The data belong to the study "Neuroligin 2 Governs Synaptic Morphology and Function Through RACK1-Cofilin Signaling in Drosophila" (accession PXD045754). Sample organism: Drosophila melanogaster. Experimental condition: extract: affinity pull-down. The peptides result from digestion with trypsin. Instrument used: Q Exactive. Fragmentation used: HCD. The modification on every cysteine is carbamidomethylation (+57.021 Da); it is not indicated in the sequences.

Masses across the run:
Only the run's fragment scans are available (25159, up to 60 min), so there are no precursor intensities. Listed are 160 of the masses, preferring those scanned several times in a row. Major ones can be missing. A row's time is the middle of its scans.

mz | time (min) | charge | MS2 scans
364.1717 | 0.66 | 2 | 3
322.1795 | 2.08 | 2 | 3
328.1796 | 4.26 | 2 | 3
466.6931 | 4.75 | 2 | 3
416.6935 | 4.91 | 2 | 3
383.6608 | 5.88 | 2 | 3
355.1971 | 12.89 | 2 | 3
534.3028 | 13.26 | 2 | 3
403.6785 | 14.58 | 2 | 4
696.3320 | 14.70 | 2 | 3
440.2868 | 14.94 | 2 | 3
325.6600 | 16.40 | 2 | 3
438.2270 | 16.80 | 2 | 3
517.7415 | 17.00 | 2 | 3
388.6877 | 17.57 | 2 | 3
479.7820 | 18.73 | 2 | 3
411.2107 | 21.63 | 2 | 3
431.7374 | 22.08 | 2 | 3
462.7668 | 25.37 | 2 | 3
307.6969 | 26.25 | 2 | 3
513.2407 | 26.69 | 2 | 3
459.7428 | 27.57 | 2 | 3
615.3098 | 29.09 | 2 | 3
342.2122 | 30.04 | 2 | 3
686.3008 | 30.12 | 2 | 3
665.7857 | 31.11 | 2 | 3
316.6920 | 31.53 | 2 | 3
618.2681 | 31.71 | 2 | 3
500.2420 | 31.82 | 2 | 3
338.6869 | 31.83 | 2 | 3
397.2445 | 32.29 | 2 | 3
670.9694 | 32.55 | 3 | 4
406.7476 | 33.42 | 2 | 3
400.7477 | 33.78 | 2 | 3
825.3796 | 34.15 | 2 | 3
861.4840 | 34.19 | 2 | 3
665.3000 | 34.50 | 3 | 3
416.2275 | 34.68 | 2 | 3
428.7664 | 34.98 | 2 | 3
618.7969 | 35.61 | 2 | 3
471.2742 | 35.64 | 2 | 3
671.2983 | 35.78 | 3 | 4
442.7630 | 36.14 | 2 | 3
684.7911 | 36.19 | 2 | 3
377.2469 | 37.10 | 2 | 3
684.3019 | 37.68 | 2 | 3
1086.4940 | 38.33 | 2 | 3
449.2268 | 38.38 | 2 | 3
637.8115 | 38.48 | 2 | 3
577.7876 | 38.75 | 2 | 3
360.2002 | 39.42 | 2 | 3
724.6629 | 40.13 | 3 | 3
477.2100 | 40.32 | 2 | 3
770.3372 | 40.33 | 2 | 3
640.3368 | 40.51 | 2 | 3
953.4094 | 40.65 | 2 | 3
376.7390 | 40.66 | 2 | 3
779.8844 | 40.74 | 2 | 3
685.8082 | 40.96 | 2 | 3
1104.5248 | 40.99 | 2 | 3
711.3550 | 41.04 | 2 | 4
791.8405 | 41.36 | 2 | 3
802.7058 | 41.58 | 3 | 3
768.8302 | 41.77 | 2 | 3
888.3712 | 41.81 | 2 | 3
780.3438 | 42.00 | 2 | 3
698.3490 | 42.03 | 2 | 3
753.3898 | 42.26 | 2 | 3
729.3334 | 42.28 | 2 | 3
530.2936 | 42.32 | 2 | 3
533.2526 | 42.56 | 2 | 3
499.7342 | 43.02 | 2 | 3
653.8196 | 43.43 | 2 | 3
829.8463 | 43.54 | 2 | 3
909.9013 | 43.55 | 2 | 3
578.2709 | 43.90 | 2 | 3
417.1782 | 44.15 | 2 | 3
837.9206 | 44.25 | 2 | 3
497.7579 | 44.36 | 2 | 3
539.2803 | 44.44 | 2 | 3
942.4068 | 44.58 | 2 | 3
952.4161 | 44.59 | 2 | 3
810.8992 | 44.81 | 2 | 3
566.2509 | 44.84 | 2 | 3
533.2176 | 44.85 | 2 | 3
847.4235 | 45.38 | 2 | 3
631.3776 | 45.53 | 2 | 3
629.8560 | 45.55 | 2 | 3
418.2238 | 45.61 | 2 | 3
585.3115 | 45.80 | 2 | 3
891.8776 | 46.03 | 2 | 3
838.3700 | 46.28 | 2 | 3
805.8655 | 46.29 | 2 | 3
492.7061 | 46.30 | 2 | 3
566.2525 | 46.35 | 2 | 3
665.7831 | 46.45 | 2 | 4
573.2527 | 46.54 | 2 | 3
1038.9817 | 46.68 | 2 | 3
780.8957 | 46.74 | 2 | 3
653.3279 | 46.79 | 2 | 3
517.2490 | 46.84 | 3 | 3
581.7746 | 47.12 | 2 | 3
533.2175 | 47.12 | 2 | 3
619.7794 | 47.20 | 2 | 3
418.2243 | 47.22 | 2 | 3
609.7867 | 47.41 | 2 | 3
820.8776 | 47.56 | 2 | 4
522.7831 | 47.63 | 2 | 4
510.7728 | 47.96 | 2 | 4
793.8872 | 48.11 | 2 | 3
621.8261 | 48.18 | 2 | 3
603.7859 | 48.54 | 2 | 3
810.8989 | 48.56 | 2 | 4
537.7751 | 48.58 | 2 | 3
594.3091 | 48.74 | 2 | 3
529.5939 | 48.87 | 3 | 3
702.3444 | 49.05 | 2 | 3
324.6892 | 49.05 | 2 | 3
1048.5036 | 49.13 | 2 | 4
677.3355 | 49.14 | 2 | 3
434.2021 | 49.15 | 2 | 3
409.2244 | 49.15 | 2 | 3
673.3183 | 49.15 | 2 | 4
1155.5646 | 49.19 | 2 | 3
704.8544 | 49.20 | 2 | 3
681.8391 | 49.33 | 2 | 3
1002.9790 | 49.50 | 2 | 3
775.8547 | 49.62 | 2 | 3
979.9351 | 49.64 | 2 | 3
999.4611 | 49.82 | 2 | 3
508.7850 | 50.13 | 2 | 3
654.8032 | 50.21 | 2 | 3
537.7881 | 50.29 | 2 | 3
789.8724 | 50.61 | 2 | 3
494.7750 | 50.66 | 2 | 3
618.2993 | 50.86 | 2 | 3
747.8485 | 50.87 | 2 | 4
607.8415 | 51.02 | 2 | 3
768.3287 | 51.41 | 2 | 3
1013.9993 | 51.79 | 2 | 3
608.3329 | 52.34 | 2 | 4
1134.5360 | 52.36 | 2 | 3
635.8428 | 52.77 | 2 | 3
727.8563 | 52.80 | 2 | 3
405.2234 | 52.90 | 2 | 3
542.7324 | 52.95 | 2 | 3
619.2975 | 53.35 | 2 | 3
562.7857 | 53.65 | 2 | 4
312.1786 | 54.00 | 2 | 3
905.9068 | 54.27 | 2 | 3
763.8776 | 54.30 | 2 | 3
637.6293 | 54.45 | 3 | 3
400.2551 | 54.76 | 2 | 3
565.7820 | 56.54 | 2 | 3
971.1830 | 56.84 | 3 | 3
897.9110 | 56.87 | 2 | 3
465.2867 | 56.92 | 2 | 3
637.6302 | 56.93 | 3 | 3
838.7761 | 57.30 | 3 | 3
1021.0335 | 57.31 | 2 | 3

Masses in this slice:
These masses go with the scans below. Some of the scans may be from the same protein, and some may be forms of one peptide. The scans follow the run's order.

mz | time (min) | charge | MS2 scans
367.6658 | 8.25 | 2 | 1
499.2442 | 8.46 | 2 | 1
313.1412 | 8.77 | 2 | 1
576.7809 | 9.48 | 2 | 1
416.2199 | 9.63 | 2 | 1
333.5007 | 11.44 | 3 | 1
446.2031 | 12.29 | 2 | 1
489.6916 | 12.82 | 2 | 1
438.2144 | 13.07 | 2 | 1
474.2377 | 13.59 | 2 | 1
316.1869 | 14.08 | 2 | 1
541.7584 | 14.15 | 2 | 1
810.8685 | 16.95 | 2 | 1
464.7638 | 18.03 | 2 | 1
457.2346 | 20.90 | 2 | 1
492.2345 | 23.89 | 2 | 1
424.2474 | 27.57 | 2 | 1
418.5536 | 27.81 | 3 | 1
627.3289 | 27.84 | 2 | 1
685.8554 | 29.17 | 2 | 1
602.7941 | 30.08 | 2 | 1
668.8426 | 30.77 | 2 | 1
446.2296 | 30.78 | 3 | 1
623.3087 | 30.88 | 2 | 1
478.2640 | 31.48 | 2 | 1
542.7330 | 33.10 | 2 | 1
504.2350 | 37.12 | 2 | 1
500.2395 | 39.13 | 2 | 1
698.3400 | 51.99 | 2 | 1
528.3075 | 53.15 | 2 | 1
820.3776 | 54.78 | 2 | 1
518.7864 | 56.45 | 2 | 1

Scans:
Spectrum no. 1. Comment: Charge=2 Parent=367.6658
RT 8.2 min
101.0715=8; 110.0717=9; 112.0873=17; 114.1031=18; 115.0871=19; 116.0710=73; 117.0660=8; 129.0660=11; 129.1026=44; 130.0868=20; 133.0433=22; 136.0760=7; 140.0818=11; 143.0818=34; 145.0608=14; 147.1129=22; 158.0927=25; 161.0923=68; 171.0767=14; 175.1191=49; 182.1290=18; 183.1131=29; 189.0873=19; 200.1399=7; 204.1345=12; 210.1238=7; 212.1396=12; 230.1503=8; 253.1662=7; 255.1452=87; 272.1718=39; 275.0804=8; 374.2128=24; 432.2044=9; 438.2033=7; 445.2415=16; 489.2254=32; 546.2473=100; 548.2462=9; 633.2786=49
Best candidate: TSGGCPR, probability 0.99
Source protein: Muscle LIM protein Mlp84B (Mlp84B, Q24400)
Labelled peaks: {"y(1)": 175.1191, "y(2)": 272.1718, "y(3)": 432.2044, "y(4)": 489.2254, "y(5)": 546.2473, "y(6)": 633.2786, "b(2)": 189.0873, "y(1)-NH3": 158.0927, "y(2)-NH3": 255.1452, "b(2)-H2O": 171.0767, "a(2)": 161.0923, "int(SG-CO)": 117.0660, "int(SG)": 145.0608, "int(GGC)": 275.0804, "Imm-R-NH3": 112.0873, "Imm-C(cam)": 133.0433}

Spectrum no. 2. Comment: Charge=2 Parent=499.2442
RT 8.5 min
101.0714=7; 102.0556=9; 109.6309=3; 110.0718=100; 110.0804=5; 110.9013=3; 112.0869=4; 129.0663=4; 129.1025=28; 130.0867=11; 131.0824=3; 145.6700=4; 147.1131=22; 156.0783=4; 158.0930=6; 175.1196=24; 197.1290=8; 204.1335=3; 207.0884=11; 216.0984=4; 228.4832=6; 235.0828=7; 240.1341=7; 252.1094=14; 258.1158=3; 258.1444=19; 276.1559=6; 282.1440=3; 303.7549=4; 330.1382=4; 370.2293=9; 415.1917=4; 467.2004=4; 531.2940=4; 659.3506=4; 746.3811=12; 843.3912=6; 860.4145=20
Best candidate: HNSQVQER, probability 0.99
Source protein: RE14391p (Sec63, Q9VS57)
Labelled peaks: {"y(1)": 175.1196, "y(4)": 531.2940, "y(5)": 659.3506, "y(6)": 746.3811, "b(2)": 252.1094, "b(4)": 467.2004, "y(1)-NH3": 158.0930, "y(3)-NH3": 415.1917, "y(7)-NH3": 843.3912, "b(2)-NH3": 235.0828, "int(SQ)": 216.0984, "Imm-Q": 101.0714, "Imm-E": 102.0556, "Imm-H": 110.0718, "Imm-R-NH3": 112.0869}

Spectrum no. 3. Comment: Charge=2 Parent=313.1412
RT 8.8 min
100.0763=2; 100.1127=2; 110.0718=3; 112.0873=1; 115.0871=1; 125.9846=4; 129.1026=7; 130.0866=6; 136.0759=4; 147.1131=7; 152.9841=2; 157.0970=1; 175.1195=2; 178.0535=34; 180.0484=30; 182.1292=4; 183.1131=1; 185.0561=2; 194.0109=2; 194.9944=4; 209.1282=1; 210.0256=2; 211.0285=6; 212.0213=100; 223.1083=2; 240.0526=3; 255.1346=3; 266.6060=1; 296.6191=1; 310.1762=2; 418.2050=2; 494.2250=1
Best candidate: no peptide assigned

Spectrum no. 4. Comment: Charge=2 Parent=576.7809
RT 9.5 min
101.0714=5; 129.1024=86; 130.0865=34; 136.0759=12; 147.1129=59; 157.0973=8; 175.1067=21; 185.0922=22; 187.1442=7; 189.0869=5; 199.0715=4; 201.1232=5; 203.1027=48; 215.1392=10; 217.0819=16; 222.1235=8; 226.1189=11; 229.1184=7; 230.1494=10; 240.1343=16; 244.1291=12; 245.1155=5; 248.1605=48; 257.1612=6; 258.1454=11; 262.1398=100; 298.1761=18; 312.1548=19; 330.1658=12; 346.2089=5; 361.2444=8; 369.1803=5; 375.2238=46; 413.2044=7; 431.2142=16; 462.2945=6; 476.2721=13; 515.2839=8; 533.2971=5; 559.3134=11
Best candidate: EKQEEYAQK, probability 0.90
Source protein: La protein homolog (La, P40796)
Labelled peaks: {"y(1)": 147.1129, "y(3)": 346.2089, "b(2)": 258.1454, "y(1)-H2O": 129.1024, "y(1)-NH3": 130.0865, "y(2)-H2O": 257.1612, "b(2)-H2O": 240.1343, "b(3)-NH3": 369.1803, "a(2)": 230.1494, "Imm-Q": 101.0714, "Imm-Y": 136.0759}

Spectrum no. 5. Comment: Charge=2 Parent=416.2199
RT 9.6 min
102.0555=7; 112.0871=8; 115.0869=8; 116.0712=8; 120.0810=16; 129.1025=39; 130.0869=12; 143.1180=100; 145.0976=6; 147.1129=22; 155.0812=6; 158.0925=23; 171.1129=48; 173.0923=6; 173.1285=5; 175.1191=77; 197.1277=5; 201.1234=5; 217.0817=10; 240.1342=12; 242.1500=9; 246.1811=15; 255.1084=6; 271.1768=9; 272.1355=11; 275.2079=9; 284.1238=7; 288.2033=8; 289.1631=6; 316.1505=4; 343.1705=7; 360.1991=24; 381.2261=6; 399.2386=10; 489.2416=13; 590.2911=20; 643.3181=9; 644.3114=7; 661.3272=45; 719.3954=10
Best candidate: AVATEANR, probability 0.99
Source protein: vesicle-fusing ATPase (Vps4, Q9Y162)
Labelled peaks: {"y(1)": 175.1191, "y(2)": 289.1631, "y(3)": 360.1991, "y(4)": 489.2416, "y(5)": 590.2911, "y(6)": 661.3272, "b(2)": 171.1129, "b(3)": 242.1500, "y(1)-NH3": 158.0925, "y(2)-NH3": 272.1355, "y(3)-NH3": 343.1705, "y(6)-H2O": 643.3181, "a(2)": 143.1180, "int(AT-CO)": 145.0976, "int(AT-H2O)": 155.0812, "int(AT)": 173.0923, "Imm-E": 102.0555, "Imm-R-NH3": 112.0871}

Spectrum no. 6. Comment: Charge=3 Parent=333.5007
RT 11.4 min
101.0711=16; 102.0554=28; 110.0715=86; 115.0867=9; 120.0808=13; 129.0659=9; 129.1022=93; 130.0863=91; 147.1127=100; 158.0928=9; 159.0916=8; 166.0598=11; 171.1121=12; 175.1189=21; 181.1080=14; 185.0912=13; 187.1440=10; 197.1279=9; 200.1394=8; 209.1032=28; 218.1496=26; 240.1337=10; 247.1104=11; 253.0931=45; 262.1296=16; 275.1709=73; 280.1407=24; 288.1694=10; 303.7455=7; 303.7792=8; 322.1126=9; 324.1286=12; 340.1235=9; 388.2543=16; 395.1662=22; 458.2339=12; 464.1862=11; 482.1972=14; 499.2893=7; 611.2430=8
Best candidate: AAHDSELGAK, probability 0.99
Source protein: IP21982p (Spn2-RA, C5WLL8)
Labelled peaks: {"y(1)": 147.1127, "y(2)": 218.1496, "y(3)": 275.1709, "y(4)": 388.2543, "b(3)": 280.1407, "b(4)": 395.1662, "b(5)": 482.1972, "b(6)": 611.2430, "y(1)-H2O": 129.1022, "y(1)-NH3": 130.0863, "y(2)-H2O": 200.1394, "y(5)-H2O": 499.2893, "b(3)-H2O": 262.1296, "b(5)-H2O": 464.1862, "a(2)": 115.0867, "int(GA-CO)": 101.0711, "int(GA)": 129.0659, "int(LG)": 171.1121, "int(AH-CO)": 181.1080, "int(AH)": 209.1032, "int(HD)": 253.0931, "int(HDS-H2O)": 322.1126, "int(AHD)": 324.1286, "int(HDS)": 340.1235, "Imm-E": 102.0554, "Imm-H": 110.0715}

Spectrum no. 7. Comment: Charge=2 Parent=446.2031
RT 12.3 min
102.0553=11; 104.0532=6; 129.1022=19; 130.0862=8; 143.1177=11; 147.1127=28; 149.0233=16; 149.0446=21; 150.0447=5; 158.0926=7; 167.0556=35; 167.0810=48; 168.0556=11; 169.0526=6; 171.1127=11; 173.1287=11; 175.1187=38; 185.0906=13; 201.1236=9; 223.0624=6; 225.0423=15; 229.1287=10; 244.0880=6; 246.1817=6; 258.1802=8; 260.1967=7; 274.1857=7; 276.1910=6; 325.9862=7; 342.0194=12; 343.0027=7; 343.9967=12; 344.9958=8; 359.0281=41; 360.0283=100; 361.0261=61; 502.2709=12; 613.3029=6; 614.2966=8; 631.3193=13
Best candidate: EMENNVR, probability 0.95
Source protein: Probable elongation factor 1-beta (eEF1beta, O96827)
Labelled peaks: {"y(1)": 175.1187, "y(2)": 274.1857, "y(4)": 502.2709, "y(5)": 631.3193, "y(1)-NH3": 158.0926, "y(5)-H2O": 613.3029, "y(5)-NH3": 614.2966, "a(1)": 102.0553, "Imm-M": 104.0532}

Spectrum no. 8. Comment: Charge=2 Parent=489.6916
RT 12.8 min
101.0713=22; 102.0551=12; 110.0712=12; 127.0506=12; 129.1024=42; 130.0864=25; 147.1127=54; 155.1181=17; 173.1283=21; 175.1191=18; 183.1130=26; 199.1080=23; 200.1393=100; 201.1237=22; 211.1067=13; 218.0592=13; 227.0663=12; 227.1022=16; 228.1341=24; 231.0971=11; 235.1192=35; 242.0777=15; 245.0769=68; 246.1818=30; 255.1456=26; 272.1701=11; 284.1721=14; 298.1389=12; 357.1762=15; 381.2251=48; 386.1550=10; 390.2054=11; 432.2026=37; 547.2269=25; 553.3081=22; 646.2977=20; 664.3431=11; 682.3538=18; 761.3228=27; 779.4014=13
Best candidate: GCDVDCPR, probability 0.99
Source protein: glutamine--fructose-6-phosphate transaminase (isomerizing) (Gfat2, Q32KF3)
Labelled peaks: {"y(1)": 175.1191, "y(2)": 272.1701, "y(3)": 432.2026, "y(4)": 547.2269, "y(5)": 646.2977, "y(6)": 761.3228, "b(2)": 218.0592, "y(2)-NH3": 255.1456}
Further peaks fit a co-eluting peptide: ISPETAPHK/2 at m/z 490.26, with y(1) 147.1127, b(2) 201.1237, y(2) 284.1721, y(3) 381.2251, y(5) 553.3081, y(6) 682.3538, y(7) 779.4014

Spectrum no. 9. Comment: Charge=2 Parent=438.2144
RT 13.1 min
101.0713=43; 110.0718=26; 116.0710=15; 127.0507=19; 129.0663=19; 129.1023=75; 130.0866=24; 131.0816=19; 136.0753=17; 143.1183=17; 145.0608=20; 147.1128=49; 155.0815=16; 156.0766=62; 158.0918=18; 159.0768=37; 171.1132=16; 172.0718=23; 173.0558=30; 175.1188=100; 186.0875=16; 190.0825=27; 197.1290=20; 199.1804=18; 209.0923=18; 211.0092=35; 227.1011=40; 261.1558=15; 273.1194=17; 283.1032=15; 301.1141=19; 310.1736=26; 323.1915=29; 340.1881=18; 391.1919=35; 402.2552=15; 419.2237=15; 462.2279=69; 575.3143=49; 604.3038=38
Best candidate: DGQLATDR, probability 0.99
Source protein: RH63796p (CG3246, Q8SXV8)
Labelled peaks: {"y(1)": 175.1188, "y(3)": 391.1919, "y(4)": 462.2279, "y(5)": 575.3143, "b(2)": 173.0558, "b(3)": 301.1141, "y(1)-NH3": 158.0918, "b(3)-H2O": 283.1032, "a(2)": 145.0608, "a(3)": 273.1194, "Imm-Q": 101.0713}

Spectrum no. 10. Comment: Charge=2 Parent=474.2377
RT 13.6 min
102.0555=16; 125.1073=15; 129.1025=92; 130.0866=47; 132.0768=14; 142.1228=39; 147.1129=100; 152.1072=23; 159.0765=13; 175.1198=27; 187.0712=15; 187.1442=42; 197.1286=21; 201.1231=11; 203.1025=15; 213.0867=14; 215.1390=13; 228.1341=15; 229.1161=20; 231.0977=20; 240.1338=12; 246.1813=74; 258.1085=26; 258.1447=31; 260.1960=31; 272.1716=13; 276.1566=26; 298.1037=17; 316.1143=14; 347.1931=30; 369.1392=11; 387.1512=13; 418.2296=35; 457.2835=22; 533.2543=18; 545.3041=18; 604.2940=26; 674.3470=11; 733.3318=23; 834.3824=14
Best candidate: LTEADAAEK, probability 0.99
Source protein: La protein homolog (La, P40796)
Labelled peaks: {"y(1)": 147.1129, "y(2)": 276.1566, "y(3)": 347.1931, "y(4)": 418.2296, "y(5)": 533.2543, "y(6)": 604.2940, "y(7)": 733.3318, "y(8)": 834.3824, "b(2)": 215.1390, "y(1)-H2O": 129.1025, "y(1)-NH3": 130.0866, "y(2)-H2O": 258.1447, "b(2)-H2O": 197.1286, "a(2)": 187.1442, "int(AD-CO)": 159.0765, "int(AD)": 187.0712, "int(TE-CO)": 203.1025, "int(TE-H2O)": 213.0867, "int(TE)": 231.0977, "int(ADA)": 258.1085, "int(EAD-H2O)": 298.1037, "int(EAD)": 316.1143, "int(EADA)": 387.1512, "Imm-E": 102.0555}

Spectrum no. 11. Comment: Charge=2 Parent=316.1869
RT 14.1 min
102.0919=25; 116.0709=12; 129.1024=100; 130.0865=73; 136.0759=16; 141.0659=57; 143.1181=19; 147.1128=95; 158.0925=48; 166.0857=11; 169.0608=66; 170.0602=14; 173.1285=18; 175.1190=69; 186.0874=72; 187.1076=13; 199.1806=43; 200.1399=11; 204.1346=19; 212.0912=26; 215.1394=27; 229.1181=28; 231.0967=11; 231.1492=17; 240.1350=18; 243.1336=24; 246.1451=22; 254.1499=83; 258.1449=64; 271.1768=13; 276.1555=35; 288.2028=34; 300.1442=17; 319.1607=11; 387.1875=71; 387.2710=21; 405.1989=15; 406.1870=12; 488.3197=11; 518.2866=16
Best candidate: no confident match

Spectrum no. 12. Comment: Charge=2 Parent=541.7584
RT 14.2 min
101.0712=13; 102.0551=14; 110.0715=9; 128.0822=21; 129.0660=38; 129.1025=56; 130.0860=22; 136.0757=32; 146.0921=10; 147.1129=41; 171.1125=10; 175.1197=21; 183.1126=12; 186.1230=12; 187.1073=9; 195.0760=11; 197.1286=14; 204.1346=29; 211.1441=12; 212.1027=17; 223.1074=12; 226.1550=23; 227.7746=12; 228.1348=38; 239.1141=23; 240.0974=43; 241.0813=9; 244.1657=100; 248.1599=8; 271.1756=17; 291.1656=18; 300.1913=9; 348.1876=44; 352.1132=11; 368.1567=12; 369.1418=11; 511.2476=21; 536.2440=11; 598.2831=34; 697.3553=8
Best candidate: QQEVSYGSGK, probability 0.99
Source protein: Jabba, isoform C (Jabba, B7YZK5)
Labelled peaks: {"y(1)": 147.1129, "y(2)": 204.1346, "y(3)": 291.1656, "y(4)": 348.1876, "y(5)": 511.2476, "y(6)": 598.2831, "y(7)": 697.3553, "y(1)-H2O": 129.1025, "y(1)-NH3": 130.0860, "y(2)-H2O": 186.1230, "y(2)-NH3": 187.1073, "b(2)-H2O": 239.1141, "b(2)-NH3": 240.0974, "b(3)-H2O": 368.1567, "b(3)-NH3": 369.1418, "a(1)": 101.0712, "Imm-E": 102.0551, "Imm-Y": 136.0757}

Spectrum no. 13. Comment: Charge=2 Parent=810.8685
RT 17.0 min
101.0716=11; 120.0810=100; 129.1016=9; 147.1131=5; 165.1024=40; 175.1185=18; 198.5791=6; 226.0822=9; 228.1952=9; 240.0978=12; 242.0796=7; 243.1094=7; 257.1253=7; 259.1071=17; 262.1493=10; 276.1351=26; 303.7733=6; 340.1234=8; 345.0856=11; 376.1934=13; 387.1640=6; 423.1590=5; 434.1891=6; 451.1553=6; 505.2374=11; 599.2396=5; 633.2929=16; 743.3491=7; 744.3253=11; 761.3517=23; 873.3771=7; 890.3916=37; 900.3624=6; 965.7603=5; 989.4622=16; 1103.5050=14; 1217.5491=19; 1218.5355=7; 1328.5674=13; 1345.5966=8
Best candidate: FQQNNVEQQENSR, probability 0.99
Source protein: Gag protein (gag, Q9NHF8)
Labelled peaks: {"y(1)": 175.1185, "y(2)": 262.1493, "y(3)": 376.1934, "y(4)": 505.2374, "y(5)": 633.2929, "y(6)": 761.3517, "y(7)": 890.3916, "y(8)": 989.4622, "y(9)": 1103.5050, "y(10)": 1217.5491, "y(11)": 1345.5966, "b(2)": 276.1351, "y(6)-NH3": 744.3253, "y(11)-NH3": 1328.5674, "b(2)-NH3": 259.1071, "b(3)-NH3": 387.1640, "int(QN)": 243.1094, "int(QQ)": 257.1253, "Imm-Q": 101.0716, "Imm-F": 120.0810}

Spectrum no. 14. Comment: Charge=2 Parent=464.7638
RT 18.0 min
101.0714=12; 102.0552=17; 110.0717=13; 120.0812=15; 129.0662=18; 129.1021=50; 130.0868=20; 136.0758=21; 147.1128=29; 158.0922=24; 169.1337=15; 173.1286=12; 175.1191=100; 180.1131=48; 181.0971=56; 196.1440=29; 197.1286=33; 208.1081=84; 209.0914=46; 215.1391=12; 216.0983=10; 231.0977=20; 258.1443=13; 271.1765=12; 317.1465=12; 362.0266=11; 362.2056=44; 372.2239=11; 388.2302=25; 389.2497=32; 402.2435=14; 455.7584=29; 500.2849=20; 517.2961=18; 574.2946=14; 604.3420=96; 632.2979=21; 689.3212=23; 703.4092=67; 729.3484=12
Best candidate: QPVSQTIR, probability 0.99
Source protein: Uncharacterized protein, isoform C (Dmel\CG8927, Q9VEY0)
Labelled peaks: {"y(1)": 175.1191, "y(3)": 389.2497, "y(5)": 604.3420, "y(6)": 703.4092, "y(1)-NH3": 158.0922, "y(2)-NH3": 271.1765, "y(3)-NH3": 372.2239, "y(4)-NH3": 500.2849, "b(2)-H2O": 208.1081, "b(2)-NH3": 209.0914, "a(1)": 101.0714, "precursor-H2O^2+": 455.7584, "int(PV-CO)": 169.1337, "int(PV)": 197.1286, "int(TI)": 215.1391, "int(SQ)": 216.0983, "int(SQT)": 317.1465}

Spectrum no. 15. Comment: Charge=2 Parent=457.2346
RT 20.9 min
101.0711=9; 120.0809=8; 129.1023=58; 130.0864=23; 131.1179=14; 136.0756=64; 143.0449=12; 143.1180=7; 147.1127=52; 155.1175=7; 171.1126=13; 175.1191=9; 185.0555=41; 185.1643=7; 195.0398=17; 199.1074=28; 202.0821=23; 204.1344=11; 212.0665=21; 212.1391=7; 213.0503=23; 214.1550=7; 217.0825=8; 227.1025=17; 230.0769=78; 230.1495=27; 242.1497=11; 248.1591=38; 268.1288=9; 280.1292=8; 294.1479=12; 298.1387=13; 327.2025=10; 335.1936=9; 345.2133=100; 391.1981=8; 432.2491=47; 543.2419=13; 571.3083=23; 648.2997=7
Best candidate: DNLPEPTK, probability 0.99
Source protein: Gag protein (gag, Q9NHF8)
Labelled peaks: {"y(1)": 147.1127, "y(2)": 248.1591, "y(3)": 345.2133, "y(5)": 571.3083, "b(2)": 230.0769, "y(1)-H2O": 129.1023, "y(1)-NH3": 130.0864, "y(2)-H2O": 230.1495, "y(3)-H2O": 327.2025, "b(2)-H2O": 212.0665, "b(2)-NH3": 213.0503, "b(6)-H2O": 648.2997, "a(2)": 202.0821, "int(PT-CO)": 171.1126, "int(PT)": 199.1074, "int(PE)": 227.1025}

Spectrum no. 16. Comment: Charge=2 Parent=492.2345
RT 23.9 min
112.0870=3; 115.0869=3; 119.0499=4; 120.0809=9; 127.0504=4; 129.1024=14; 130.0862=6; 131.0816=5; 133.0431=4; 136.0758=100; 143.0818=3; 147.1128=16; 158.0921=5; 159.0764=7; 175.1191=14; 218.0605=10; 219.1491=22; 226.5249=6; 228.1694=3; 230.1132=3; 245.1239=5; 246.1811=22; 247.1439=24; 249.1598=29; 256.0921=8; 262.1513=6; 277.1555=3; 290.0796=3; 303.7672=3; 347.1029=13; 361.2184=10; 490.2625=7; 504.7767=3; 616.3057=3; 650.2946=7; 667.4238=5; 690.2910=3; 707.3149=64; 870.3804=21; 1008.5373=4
Best candidate: LYGCEVSR, probability 0.99
Source protein: Alpha-aminoadipic semialdehyde synthase, mitochondrial (BEST:CK02318, Q6NP53)
Labelled peaks: {"y(1)": 175.1191, "y(2)": 262.1513, "y(3)": 361.2184, "y(4)": 490.2625, "y(5)": 650.2946, "y(6)": 707.3149, "y(7)": 870.3804, "b(2)": 277.1555, "y(1)-NH3": 158.0921, "y(2)-NH3": 245.1239, "y(6)-NH3": 690.2910, "a(2)": 249.1598, "int(GC)": 218.0605, "int(CE)": 290.0796, "int(GCE)": 347.1029, "Imm-R-NH3": 112.0870, "Imm-C(cam)": 133.0431, "Imm-Y": 136.0758}

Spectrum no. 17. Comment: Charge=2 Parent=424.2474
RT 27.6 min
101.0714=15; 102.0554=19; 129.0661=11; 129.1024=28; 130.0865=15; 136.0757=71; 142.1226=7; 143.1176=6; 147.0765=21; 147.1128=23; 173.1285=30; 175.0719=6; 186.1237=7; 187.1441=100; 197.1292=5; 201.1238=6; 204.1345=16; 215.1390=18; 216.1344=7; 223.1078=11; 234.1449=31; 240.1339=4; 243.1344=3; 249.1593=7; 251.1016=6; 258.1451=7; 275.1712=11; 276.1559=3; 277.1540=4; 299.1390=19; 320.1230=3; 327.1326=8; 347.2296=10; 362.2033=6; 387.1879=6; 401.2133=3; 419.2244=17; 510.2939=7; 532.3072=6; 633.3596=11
Best candidate: TITLGSAGK, probability 0.99
Source protein: FI04487p (Kyat, Q8SXC2)
Labelled peaks: {"y(1)": 147.1128, "y(2)": 204.1345, "y(3)": 275.1712, "y(4)": 362.2033, "y(5)": 419.2244, "y(6)": 532.3072, "y(7)": 633.3596, "b(2)": 215.1390, "y(1)-H2O": 129.1024, "y(1)-NH3": 130.0865, "y(2)-H2O": 186.1237, "y(3)-NH3": 258.1451, "y(5)-H2O": 401.2133, "b(2)-H2O": 197.1292, "a(2)": 187.1441, "int(AG-CO)": 101.0714, "int(AG)": 129.0661}

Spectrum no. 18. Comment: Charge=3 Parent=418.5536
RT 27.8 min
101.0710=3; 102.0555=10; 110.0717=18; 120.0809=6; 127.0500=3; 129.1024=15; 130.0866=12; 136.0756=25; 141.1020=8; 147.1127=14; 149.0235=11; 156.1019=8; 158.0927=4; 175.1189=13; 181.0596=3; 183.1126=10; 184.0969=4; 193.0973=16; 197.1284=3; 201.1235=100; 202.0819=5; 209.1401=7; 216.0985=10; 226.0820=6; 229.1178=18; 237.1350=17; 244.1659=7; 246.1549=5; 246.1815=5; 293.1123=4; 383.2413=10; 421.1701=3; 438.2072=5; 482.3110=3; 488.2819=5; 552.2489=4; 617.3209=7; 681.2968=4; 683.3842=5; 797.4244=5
Best candidate: DLVENSNVHVK, probability 0.99
Source protein: IP21982p (Spn2-RA, C5WLL8)
Labelled peaks: {"y(1)": 147.1127, "y(2)": 246.1815, "y(3)": 383.2413, "y(4)": 482.3110, "y(6)": 683.3842, "y(7)": 797.4244, "b(2)": 229.1178, "y(1)-H2O": 129.1024, "y(1)-NH3": 130.0866, "a(2)": 201.1235, "int(NS)": 202.0819, "int(VH-CO)": 209.1401, "int(VH)": 237.1350, "int(SNVH)": 438.2072, "Imm-E": 102.0555, "Imm-H": 110.0717}

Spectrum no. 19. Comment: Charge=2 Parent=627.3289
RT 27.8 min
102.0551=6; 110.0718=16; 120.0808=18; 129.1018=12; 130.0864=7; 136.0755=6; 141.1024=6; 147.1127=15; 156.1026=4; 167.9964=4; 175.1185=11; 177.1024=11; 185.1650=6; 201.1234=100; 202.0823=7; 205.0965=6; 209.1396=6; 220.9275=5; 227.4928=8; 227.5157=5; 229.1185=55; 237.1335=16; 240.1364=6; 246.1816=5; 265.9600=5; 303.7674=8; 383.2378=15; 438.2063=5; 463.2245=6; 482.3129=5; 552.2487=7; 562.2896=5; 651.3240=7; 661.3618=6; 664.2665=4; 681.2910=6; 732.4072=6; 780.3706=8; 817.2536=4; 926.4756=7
The same neutral mass as scan 18, in a different charge state and at about the same time. Recurring here: that scan's b(2), y(1), y(2), y(3) and y(4).
Best candidate: DLVENSNVHVK, probability 0.99
Source protein: IP21982p (Spn2-RA, C5WLL8)
Labelled peaks: {"y(1)": 147.1127, "y(2)": 246.1816, "y(3)": 383.2378, "y(4)": 482.3129, "y(8)": 926.4756, "b(2)": 229.1185, "y(1)-H2O": 129.1018, "y(1)-NH3": 130.0864, "a(2)": 201.1234, "int(NS)": 202.0823, "int(VH-CO)": 209.1396, "int(VH)": 237.1335, "Imm-E": 102.0551, "Imm-H": 110.0718}

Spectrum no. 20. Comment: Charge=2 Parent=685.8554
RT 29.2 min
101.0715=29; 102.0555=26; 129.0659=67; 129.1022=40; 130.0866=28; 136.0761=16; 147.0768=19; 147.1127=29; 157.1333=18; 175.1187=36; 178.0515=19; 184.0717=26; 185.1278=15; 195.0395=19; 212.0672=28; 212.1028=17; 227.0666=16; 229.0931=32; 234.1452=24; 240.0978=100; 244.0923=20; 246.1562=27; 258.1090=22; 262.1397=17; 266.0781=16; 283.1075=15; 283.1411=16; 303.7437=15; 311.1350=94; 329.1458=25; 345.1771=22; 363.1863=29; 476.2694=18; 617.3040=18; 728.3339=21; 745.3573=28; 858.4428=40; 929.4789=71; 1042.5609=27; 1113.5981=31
Best candidate: EQALALQQNEAR, probability 0.99
Source protein: RB1-inducible coiled-coil protein 1 (CG1347-RB, B6IDM3)
Labelled peaks: {"y(1)": 175.1187, "y(2)": 246.1562, "y(5)": 617.3040, "y(6)": 745.3573, "y(7)": 858.4428, "y(8)": 929.4789, "y(9)": 1042.5609, "y(10)": 1113.5981, "b(2)": 258.1090, "b(3)": 329.1458, "y(6)-NH3": 728.3339, "b(2)-H2O": 240.0978, "b(3)-H2O": 311.1350, "a(1)": 102.0555, "int(AL-CO)": 157.1333, "int(AL)": 185.1278, "int(NE)": 244.0923, "Imm-Q": 101.0715}

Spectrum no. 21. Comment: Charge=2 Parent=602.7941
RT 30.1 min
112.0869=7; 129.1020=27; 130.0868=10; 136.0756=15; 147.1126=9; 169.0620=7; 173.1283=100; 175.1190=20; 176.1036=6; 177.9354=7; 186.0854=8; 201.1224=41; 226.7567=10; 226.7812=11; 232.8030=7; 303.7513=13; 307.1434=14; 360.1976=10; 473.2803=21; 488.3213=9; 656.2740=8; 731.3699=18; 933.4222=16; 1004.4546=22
Best candidate: SLASDEELGQR, probability 0.99
Source protein: IP11925p (CT33083, Q9VBT8)
Labelled peaks: {"y(1)": 175.1190, "y(3)": 360.1976, "y(4)": 473.2803, "y(6)": 731.3699, "y(8)": 933.4222, "y(9)": 1004.4546, "b(2)": 201.1224, "a(2)": 173.1283, "int(GQ)": 186.0854, "Imm-R-NH3": 112.0869}

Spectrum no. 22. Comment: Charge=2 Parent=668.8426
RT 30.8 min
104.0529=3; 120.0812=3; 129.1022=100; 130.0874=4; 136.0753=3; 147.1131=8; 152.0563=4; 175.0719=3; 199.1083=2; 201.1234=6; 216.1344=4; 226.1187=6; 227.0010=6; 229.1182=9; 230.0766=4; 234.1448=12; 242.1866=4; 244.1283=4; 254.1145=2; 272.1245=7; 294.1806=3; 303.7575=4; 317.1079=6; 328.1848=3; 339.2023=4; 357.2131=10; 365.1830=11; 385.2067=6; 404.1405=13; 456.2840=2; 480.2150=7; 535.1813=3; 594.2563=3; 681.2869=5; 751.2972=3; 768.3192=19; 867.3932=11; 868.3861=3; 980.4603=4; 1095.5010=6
Best candidate: IKDLVSSNDMSK, probability 0.99
Source protein: IP21982p (Spn2-RA, C5WLL8)
Labelled peaks: {"y(1)": 147.1131, "y(2)": 234.1448, "y(3)": 365.1830, "y(4)": 480.2150, "y(5)": 594.2563, "y(6)": 681.2869, "y(7)": 768.3192, "y(8)": 867.3932, "y(10)": 1095.5010, "b(2)": 242.1866, "b(3)": 357.2131, "y(1)-H2O": 129.1022, "y(1)-NH3": 130.0874, "y(2)-H2O": 216.1344, "y(7)-NH3": 751.2972, "b(3)-H2O": 339.2023, "int(SND)": 317.1079, "int(DLV)": 328.1848, "int(SSND)": 404.1405, "int(KDLV)": 456.2840, "Imm-M": 104.0529}

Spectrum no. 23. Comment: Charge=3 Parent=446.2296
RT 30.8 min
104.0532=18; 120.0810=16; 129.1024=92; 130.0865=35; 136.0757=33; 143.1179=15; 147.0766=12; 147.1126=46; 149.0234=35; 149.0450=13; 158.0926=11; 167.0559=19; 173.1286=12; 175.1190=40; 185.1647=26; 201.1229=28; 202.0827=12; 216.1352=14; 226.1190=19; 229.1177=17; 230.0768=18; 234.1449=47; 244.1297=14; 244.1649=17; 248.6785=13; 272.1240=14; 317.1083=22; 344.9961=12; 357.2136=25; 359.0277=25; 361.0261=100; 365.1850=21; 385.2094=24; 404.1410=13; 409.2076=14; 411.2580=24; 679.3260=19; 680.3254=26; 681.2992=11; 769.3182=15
The same neutral mass as scan 22, in a different charge state and at about the same time. Shared peaks include scan 22's b(3), y(1), y(2) and y(3).
Best candidate: IKDLVSSNDMSK, probability 0.90
Source protein: IP21982p (Spn2-RA, C5WLL8)
Labelled peaks: {"y(1)": 147.1126, "y(2)": 234.1449, "y(3)": 365.1850, "b(3)": 357.2136, "y(1)-H2O": 129.1024, "y(1)-NH3": 130.0865, "y(2)-H2O": 216.1352, "int(SND)": 317.1083, "int(SSND)": 404.1410, "Imm-M": 104.0532}

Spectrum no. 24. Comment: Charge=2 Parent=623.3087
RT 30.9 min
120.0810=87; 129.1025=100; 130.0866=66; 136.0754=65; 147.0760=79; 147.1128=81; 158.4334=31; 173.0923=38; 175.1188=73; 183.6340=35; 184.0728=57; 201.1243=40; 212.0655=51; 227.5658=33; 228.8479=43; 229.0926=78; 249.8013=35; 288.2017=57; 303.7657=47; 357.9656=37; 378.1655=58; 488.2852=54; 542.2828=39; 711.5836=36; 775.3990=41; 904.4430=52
Best candidate: NNLEATDAEIR, probability 0.95
Source protein: RE31380p (CG9380, Q6NP37)
Labelled peaks: {"y(1)": 175.1188, "y(2)": 288.2017, "y(4)": 488.2852, "y(7)": 775.3990, "y(8)": 904.4430, "b(2)": 229.0926, "b(2)-NH3": 212.0655}

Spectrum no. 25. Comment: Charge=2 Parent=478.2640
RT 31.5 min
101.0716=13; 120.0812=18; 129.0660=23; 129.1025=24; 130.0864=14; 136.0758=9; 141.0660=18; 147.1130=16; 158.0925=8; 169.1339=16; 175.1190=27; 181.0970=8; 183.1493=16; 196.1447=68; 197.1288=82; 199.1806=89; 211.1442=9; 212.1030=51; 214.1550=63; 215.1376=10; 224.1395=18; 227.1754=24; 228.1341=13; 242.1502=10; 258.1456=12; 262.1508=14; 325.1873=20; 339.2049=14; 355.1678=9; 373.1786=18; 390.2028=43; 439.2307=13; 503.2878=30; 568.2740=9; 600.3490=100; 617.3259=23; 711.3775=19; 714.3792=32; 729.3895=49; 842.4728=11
Best candidate: QLPNLNEK, probability 0.99
Source protein: RE14391p (Sec63, Q9VS57)
Labelled peaks: {"y(1)": 147.1130, "y(3)": 390.2028, "y(4)": 503.2878, "y(5)": 617.3259, "y(6)": 714.3792, "b(2)": 242.1502, "b(3)": 339.2049, "y(1)-H2O": 129.1025, "y(1)-NH3": 130.0864, "y(2)-H2O": 258.1456, "b(2)-H2O": 224.1395, "a(1)": 101.0716, "a(2)": 214.1550, "int(LPN)": 325.1873, "int(PNLN)": 439.2307, "int(PNLNE)": 568.2740}

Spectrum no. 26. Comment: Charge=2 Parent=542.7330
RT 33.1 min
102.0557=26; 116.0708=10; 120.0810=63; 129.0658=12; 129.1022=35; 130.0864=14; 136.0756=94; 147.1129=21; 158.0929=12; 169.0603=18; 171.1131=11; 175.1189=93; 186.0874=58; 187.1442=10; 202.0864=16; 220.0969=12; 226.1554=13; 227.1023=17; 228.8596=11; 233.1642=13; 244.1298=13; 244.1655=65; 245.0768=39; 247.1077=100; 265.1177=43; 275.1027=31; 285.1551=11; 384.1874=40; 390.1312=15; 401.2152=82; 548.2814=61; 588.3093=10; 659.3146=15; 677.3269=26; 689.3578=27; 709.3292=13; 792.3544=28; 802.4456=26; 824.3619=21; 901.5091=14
Best candidate: EYDEFPER, probability 0.99
Source protein: Alpha-aminoadipic semialdehyde synthase, mitochondrial (BEST:CK02318, Q6NP53)
Labelled peaks: {"y(1)": 175.1189, "y(3)": 401.2152, "y(4)": 548.2814, "y(5)": 677.3269, "y(6)": 792.3544, "y(1)-NH3": 158.0929, "y(3)-NH3": 384.1874, "y(5)-H2O": 659.3146, "b(2)-H2O": 275.1027, "b(3)-H2O": 390.1312, "a(1)": 102.0557, "a(2)": 265.1177, "int(PE)": 227.1023, "int(DE)": 245.0768, "Imm-F": 120.0810, "Imm-Y": 136.0756}

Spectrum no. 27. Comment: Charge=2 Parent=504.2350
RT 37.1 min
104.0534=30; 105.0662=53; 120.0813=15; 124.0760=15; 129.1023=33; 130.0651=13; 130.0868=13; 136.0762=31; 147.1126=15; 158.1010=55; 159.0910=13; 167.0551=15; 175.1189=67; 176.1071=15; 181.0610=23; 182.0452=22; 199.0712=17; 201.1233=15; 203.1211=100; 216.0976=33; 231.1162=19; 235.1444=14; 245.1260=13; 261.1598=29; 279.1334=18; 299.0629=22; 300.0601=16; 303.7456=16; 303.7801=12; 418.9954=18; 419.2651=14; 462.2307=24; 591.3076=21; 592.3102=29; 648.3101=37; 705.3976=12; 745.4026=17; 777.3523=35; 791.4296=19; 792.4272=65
Best candidate: MVEWTADR, probability 0.98
Source protein: Carnosine dipeptidase 2, isoform A (Cndp2, Q8MT58)
Labelled peaks: {"y(1)": 175.1189, "y(4)": 462.2307, "y(5)": 648.3101, "y(6)": 777.3523, "b(2)": 231.1162, "a(2)": 203.1211, "Imm-M": 104.0534, "Imm-W": 159.0910}

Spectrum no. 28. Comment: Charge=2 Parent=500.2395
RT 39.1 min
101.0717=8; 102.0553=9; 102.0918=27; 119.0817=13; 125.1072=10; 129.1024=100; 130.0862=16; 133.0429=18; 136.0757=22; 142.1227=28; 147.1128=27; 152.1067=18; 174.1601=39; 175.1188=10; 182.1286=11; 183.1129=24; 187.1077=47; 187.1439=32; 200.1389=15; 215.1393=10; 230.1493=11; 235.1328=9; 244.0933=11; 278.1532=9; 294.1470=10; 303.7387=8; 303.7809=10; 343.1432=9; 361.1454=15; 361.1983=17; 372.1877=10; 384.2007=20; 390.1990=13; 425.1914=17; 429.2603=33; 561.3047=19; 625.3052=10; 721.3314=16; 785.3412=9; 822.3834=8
Best candidate: LTCSLM(+15.99)MK, probability 0.50; LTCSLMM(+15.99)K, probability 0.45
These differ only in where the modification sits.
Source protein: Small ribosomal subunit protein uS7A (RpS5a, Q24186)
Labelled peaks for the first candidate: {"y(1)": 147.1128, "y(2)": 278.1532, "y(3)": 425.1914, "y(5)": 625.3052, "y(6)": 785.3412, "b(2)": 215.1393, "y(1)-H2O": 129.1024, "y(1)-NH3": 130.0862, "y(5)-CH4SO": 561.3047, "y(7)-CH4SO": 822.3834, "a(2)": 187.1439, "Imm-C(cam)": 133.0429}

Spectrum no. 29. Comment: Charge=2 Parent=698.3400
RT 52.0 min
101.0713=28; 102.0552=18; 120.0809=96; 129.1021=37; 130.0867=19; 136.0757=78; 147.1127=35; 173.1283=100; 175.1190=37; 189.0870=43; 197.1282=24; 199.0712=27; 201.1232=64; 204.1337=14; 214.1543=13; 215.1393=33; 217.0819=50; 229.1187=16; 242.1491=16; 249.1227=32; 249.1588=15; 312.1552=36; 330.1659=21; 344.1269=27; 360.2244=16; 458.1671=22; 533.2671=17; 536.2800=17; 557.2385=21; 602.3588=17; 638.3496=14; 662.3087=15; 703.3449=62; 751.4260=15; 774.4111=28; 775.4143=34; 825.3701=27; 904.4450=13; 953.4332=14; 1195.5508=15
Best candidate: TVELQYEEAASR, probability 0.99
Source protein: Paramyosin, long form (Prm, P35415)
Labelled peaks: {"y(1)": 175.1190, "y(5)": 533.2671, "y(6)": 662.3087, "y(7)": 825.3701, "y(8)": 953.4332, "y(10)": 1195.5508, "b(2)": 201.1232, "b(3)": 330.1659, "b(3)-H2O": 312.1552, "a(2)": 173.1283, "Imm-Q": 101.0713, "Imm-E": 102.0552, "Imm-Y": 136.0757}

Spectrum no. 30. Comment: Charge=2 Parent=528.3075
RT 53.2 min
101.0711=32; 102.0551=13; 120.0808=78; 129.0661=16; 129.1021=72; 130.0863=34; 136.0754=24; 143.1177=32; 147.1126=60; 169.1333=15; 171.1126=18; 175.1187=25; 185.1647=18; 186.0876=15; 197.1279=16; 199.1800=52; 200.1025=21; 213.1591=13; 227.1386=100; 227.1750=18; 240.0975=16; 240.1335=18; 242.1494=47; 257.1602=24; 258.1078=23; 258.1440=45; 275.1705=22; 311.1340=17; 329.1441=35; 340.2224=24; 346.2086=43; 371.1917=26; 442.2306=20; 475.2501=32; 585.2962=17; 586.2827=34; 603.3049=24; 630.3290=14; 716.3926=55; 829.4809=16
Best candidate: (+42.01)-AIILQEAQK, probability 0.99
Source protein: Elongation of very long chain fatty acids protein (CG9798, Q95T98)
Labelled peaks: {"y(1)": 147.1126, "y(2)": 275.1705, "y(3)": 346.2086, "y(4)": 475.2501, "y(5)": 603.3049, "y(6)": 716.3926, "y(7)": 829.4809, "b(2)": 227.1386, "b(3)": 340.2224, "y(1)-H2O": 129.1021, "y(1)-NH3": 130.0863, "y(2)-H2O": 257.1602, "y(2)-NH3": 258.1440, "y(5)-H2O": 585.2962, "y(5)-NH3": 586.2827, "int(II-CO)": 199.1800, "int(AQ)": 200.1025, "int(II)": 227.1750, "int(QE-H2O)": 240.0975, "int(LQ)": 242.1494, "int(QE)": 258.1078, "int(QEA-H2O)": 311.1340, "int(QEA)": 329.1441, "int(LQE)": 371.1917, "int(LQEA)": 442.2306, "Imm-Q": 101.0711, "Imm-E": 102.0551}

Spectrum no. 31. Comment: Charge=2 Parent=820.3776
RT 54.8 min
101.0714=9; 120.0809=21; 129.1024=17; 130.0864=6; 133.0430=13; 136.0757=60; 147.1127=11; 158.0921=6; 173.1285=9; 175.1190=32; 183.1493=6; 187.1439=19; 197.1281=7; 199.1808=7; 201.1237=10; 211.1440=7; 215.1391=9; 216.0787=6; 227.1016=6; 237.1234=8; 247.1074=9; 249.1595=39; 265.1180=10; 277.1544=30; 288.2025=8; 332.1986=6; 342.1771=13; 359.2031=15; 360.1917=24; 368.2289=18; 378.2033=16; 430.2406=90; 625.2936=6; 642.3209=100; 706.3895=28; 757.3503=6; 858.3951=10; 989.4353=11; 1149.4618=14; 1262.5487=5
Best candidate: LYTLCMTDPDAPSR, probability 0.99
Source protein: GH25425p (Dmel\CG6180, Q9VK60)
Labelled peaks: {"y(1)": 175.1190, "y(3)": 359.2031, "y(4)": 430.2406, "y(6)": 642.3209, "y(7)": 757.3503, "y(8)": 858.3951, "y(9)": 989.4353, "y(10)": 1149.4618, "y(11)": 1262.5487, "b(2)": 277.1544, "b(3)": 378.2033, "y(1)-NH3": 158.0921, "y(3)-NH3": 342.1771, "y(6)-NH3": 625.2936, "b(3)-H2O": 360.1917, "a(2)": 249.1595, "int(TL-CO)": 187.1439, "int(TL-H2O)": 197.1281, "int(TL)": 215.1391, "int(YT-CO)": 237.1234, "int(YT-H2O)": 247.1074, "int(YT)": 265.1180, "Imm-C(cam)": 133.0430, "Imm-Y": 136.0757}

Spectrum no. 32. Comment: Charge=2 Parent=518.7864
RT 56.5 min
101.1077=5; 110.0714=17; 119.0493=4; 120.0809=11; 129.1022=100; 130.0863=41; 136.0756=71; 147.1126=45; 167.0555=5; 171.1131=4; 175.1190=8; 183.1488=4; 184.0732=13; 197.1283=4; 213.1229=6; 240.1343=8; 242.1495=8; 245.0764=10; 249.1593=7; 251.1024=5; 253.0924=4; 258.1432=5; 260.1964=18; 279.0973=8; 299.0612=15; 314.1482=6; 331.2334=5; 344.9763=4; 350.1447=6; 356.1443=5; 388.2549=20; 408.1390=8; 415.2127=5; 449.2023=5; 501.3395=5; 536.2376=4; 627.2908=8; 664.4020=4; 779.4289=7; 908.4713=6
Best candidate: KEDYIGALK, probability 0.99
Source protein: Carnosine dipeptidase 2, isoform A (Cndp2, Q8MT58)
Labelled peaks: {"y(1)": 147.1126, "y(2)": 260.1964, "y(3)": 331.2334, "y(4)": 388.2549, "y(5)": 501.3395, "y(6)": 664.4020, "y(7)": 779.4289, "y(8)": 908.4713, "b(2)": 258.1432, "b(4)": 536.2376, "y(1)-H2O": 129.1022, "y(1)-NH3": 130.0863, "b(2)-H2O": 240.1343, "b(3)-NH3": 356.1443, "a(1)": 101.1077, "int(IG)": 171.1131, "int(IGA)": 242.1495, "int(ED)": 245.0764, "int(DY-CO)": 251.1024, "int(DY)": 279.0973, "int(EDY)": 408.1390, "int(DYIG)": 449.2023, "Imm-Y": 136.0756}

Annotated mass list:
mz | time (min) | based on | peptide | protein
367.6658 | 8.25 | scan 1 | TSGGCPR | Mlp84B
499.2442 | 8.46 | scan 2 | HNSQVQER | Sec63
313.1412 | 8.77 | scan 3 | not assigned | -
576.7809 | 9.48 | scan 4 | EKQEEYAQK | La
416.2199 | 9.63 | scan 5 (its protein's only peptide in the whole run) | AVATEANR | Vps4 (rests on one peptide)
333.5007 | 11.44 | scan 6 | AAHDSELGAK | Spn2-RA
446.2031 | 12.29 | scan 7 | EMENNVR | eEF1beta
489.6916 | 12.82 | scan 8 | GCDVDCPR | Gfat2
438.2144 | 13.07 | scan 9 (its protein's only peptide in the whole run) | DGQLATDR | RH63796p (Q8SXV8) (rests on one peptide)
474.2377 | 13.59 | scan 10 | LTEADAAEK | La
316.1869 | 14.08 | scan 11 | not assigned | -
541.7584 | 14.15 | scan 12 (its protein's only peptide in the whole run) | QQEVSYGSGK | Jabba (rests on one peptide)
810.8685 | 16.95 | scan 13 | FQQNNVEQQENSR | gag
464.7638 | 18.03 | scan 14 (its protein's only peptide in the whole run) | QPVSQTIR | Uncharacterized protein, isoform C (Q9VEY0) (rests on one peptide)
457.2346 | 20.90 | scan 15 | DNLPEPTK | gag
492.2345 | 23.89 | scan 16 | LYGCEVSR | Alpha-aminoadipic semialdehyde synthase, mitochondrial (Q6NP53)
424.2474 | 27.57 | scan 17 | TITLGSAGK | Kyat
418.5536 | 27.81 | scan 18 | DLVENSNVHVK | Spn2-RA
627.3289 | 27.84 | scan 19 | DLVENSNVHVK | Spn2-RA
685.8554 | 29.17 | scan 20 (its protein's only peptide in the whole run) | EQALALQQNEAR | RB1-inducible coiled-coil protein 1 (B6IDM3) (rests on one peptide)
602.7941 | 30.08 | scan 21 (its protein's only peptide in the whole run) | SLASDEELGQR | IP11925p (Q9VBT8) (rests on one peptide)
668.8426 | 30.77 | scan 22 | IKDLVSSNDMSK | Spn2-RA
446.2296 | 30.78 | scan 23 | IKDLVSSNDMSK | Spn2-RA
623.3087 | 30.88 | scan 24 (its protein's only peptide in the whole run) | NNLEATDAEIR | RE31380p (Q6NP37) (rests on one peptide)
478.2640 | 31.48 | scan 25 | QLPNLNEK | Sec63
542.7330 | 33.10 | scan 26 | EYDEFPER | Alpha-aminoadipic semialdehyde synthase, mitochondrial (Q6NP53)
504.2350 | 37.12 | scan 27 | MVEWTADR | Cndp2
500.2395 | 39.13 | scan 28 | LTCSLM(+15.99)MK (site uncertain) | RpS5a
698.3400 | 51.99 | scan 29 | TVELQYEEAASR | Prm
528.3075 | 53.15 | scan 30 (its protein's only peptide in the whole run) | (+42.01)-AIILQEAQK | Elongation of very long chain fatty acids protein (Q95T98) (rests on one peptide)
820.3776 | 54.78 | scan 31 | LYTLCMTDPDAPSR | GH25425p (Q9VK60)
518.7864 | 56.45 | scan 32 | KEDYIGALK | Cndp2

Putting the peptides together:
- Scans 2 and 25: 2 peptides of RE14391p (Sec63, Q9VS57). These scans cover residues 262-269 and 282-289 of its 753 residues.
- Scans 4 and 10: 2 peptides of La protein homolog (La, P40796). These scans cover residues 234-242 and 308-316 of its 390 residues.
- Scans 6, 18, 19, 22 and 23: 3 peptides of IP21982p (Spn2-RA, C5WLL8). These scans cover residues 151-162, 212-221 and 300-310 of its 376 residues.
- Scans 13 and 15: 2 peptides of Gag protein (gag, Q9NHF8). These scans cover residues 154-161 and 231-243 of its 311 residues.
- Scans 16 and 26: 2 peptides of Alpha-aminoadipic semialdehyde synthase, mitochondrial (BEST:CK02318, Q6NP53). These scans cover residues 294-301 and 317-324 of its 964 residues.
- Scans 27 and 32: 2 peptides of Carnosine dipeptidase 2, isoform A (Cndp2, Q8MT58). These scans cover residues 19-27 and 48-55 of its 478 residues.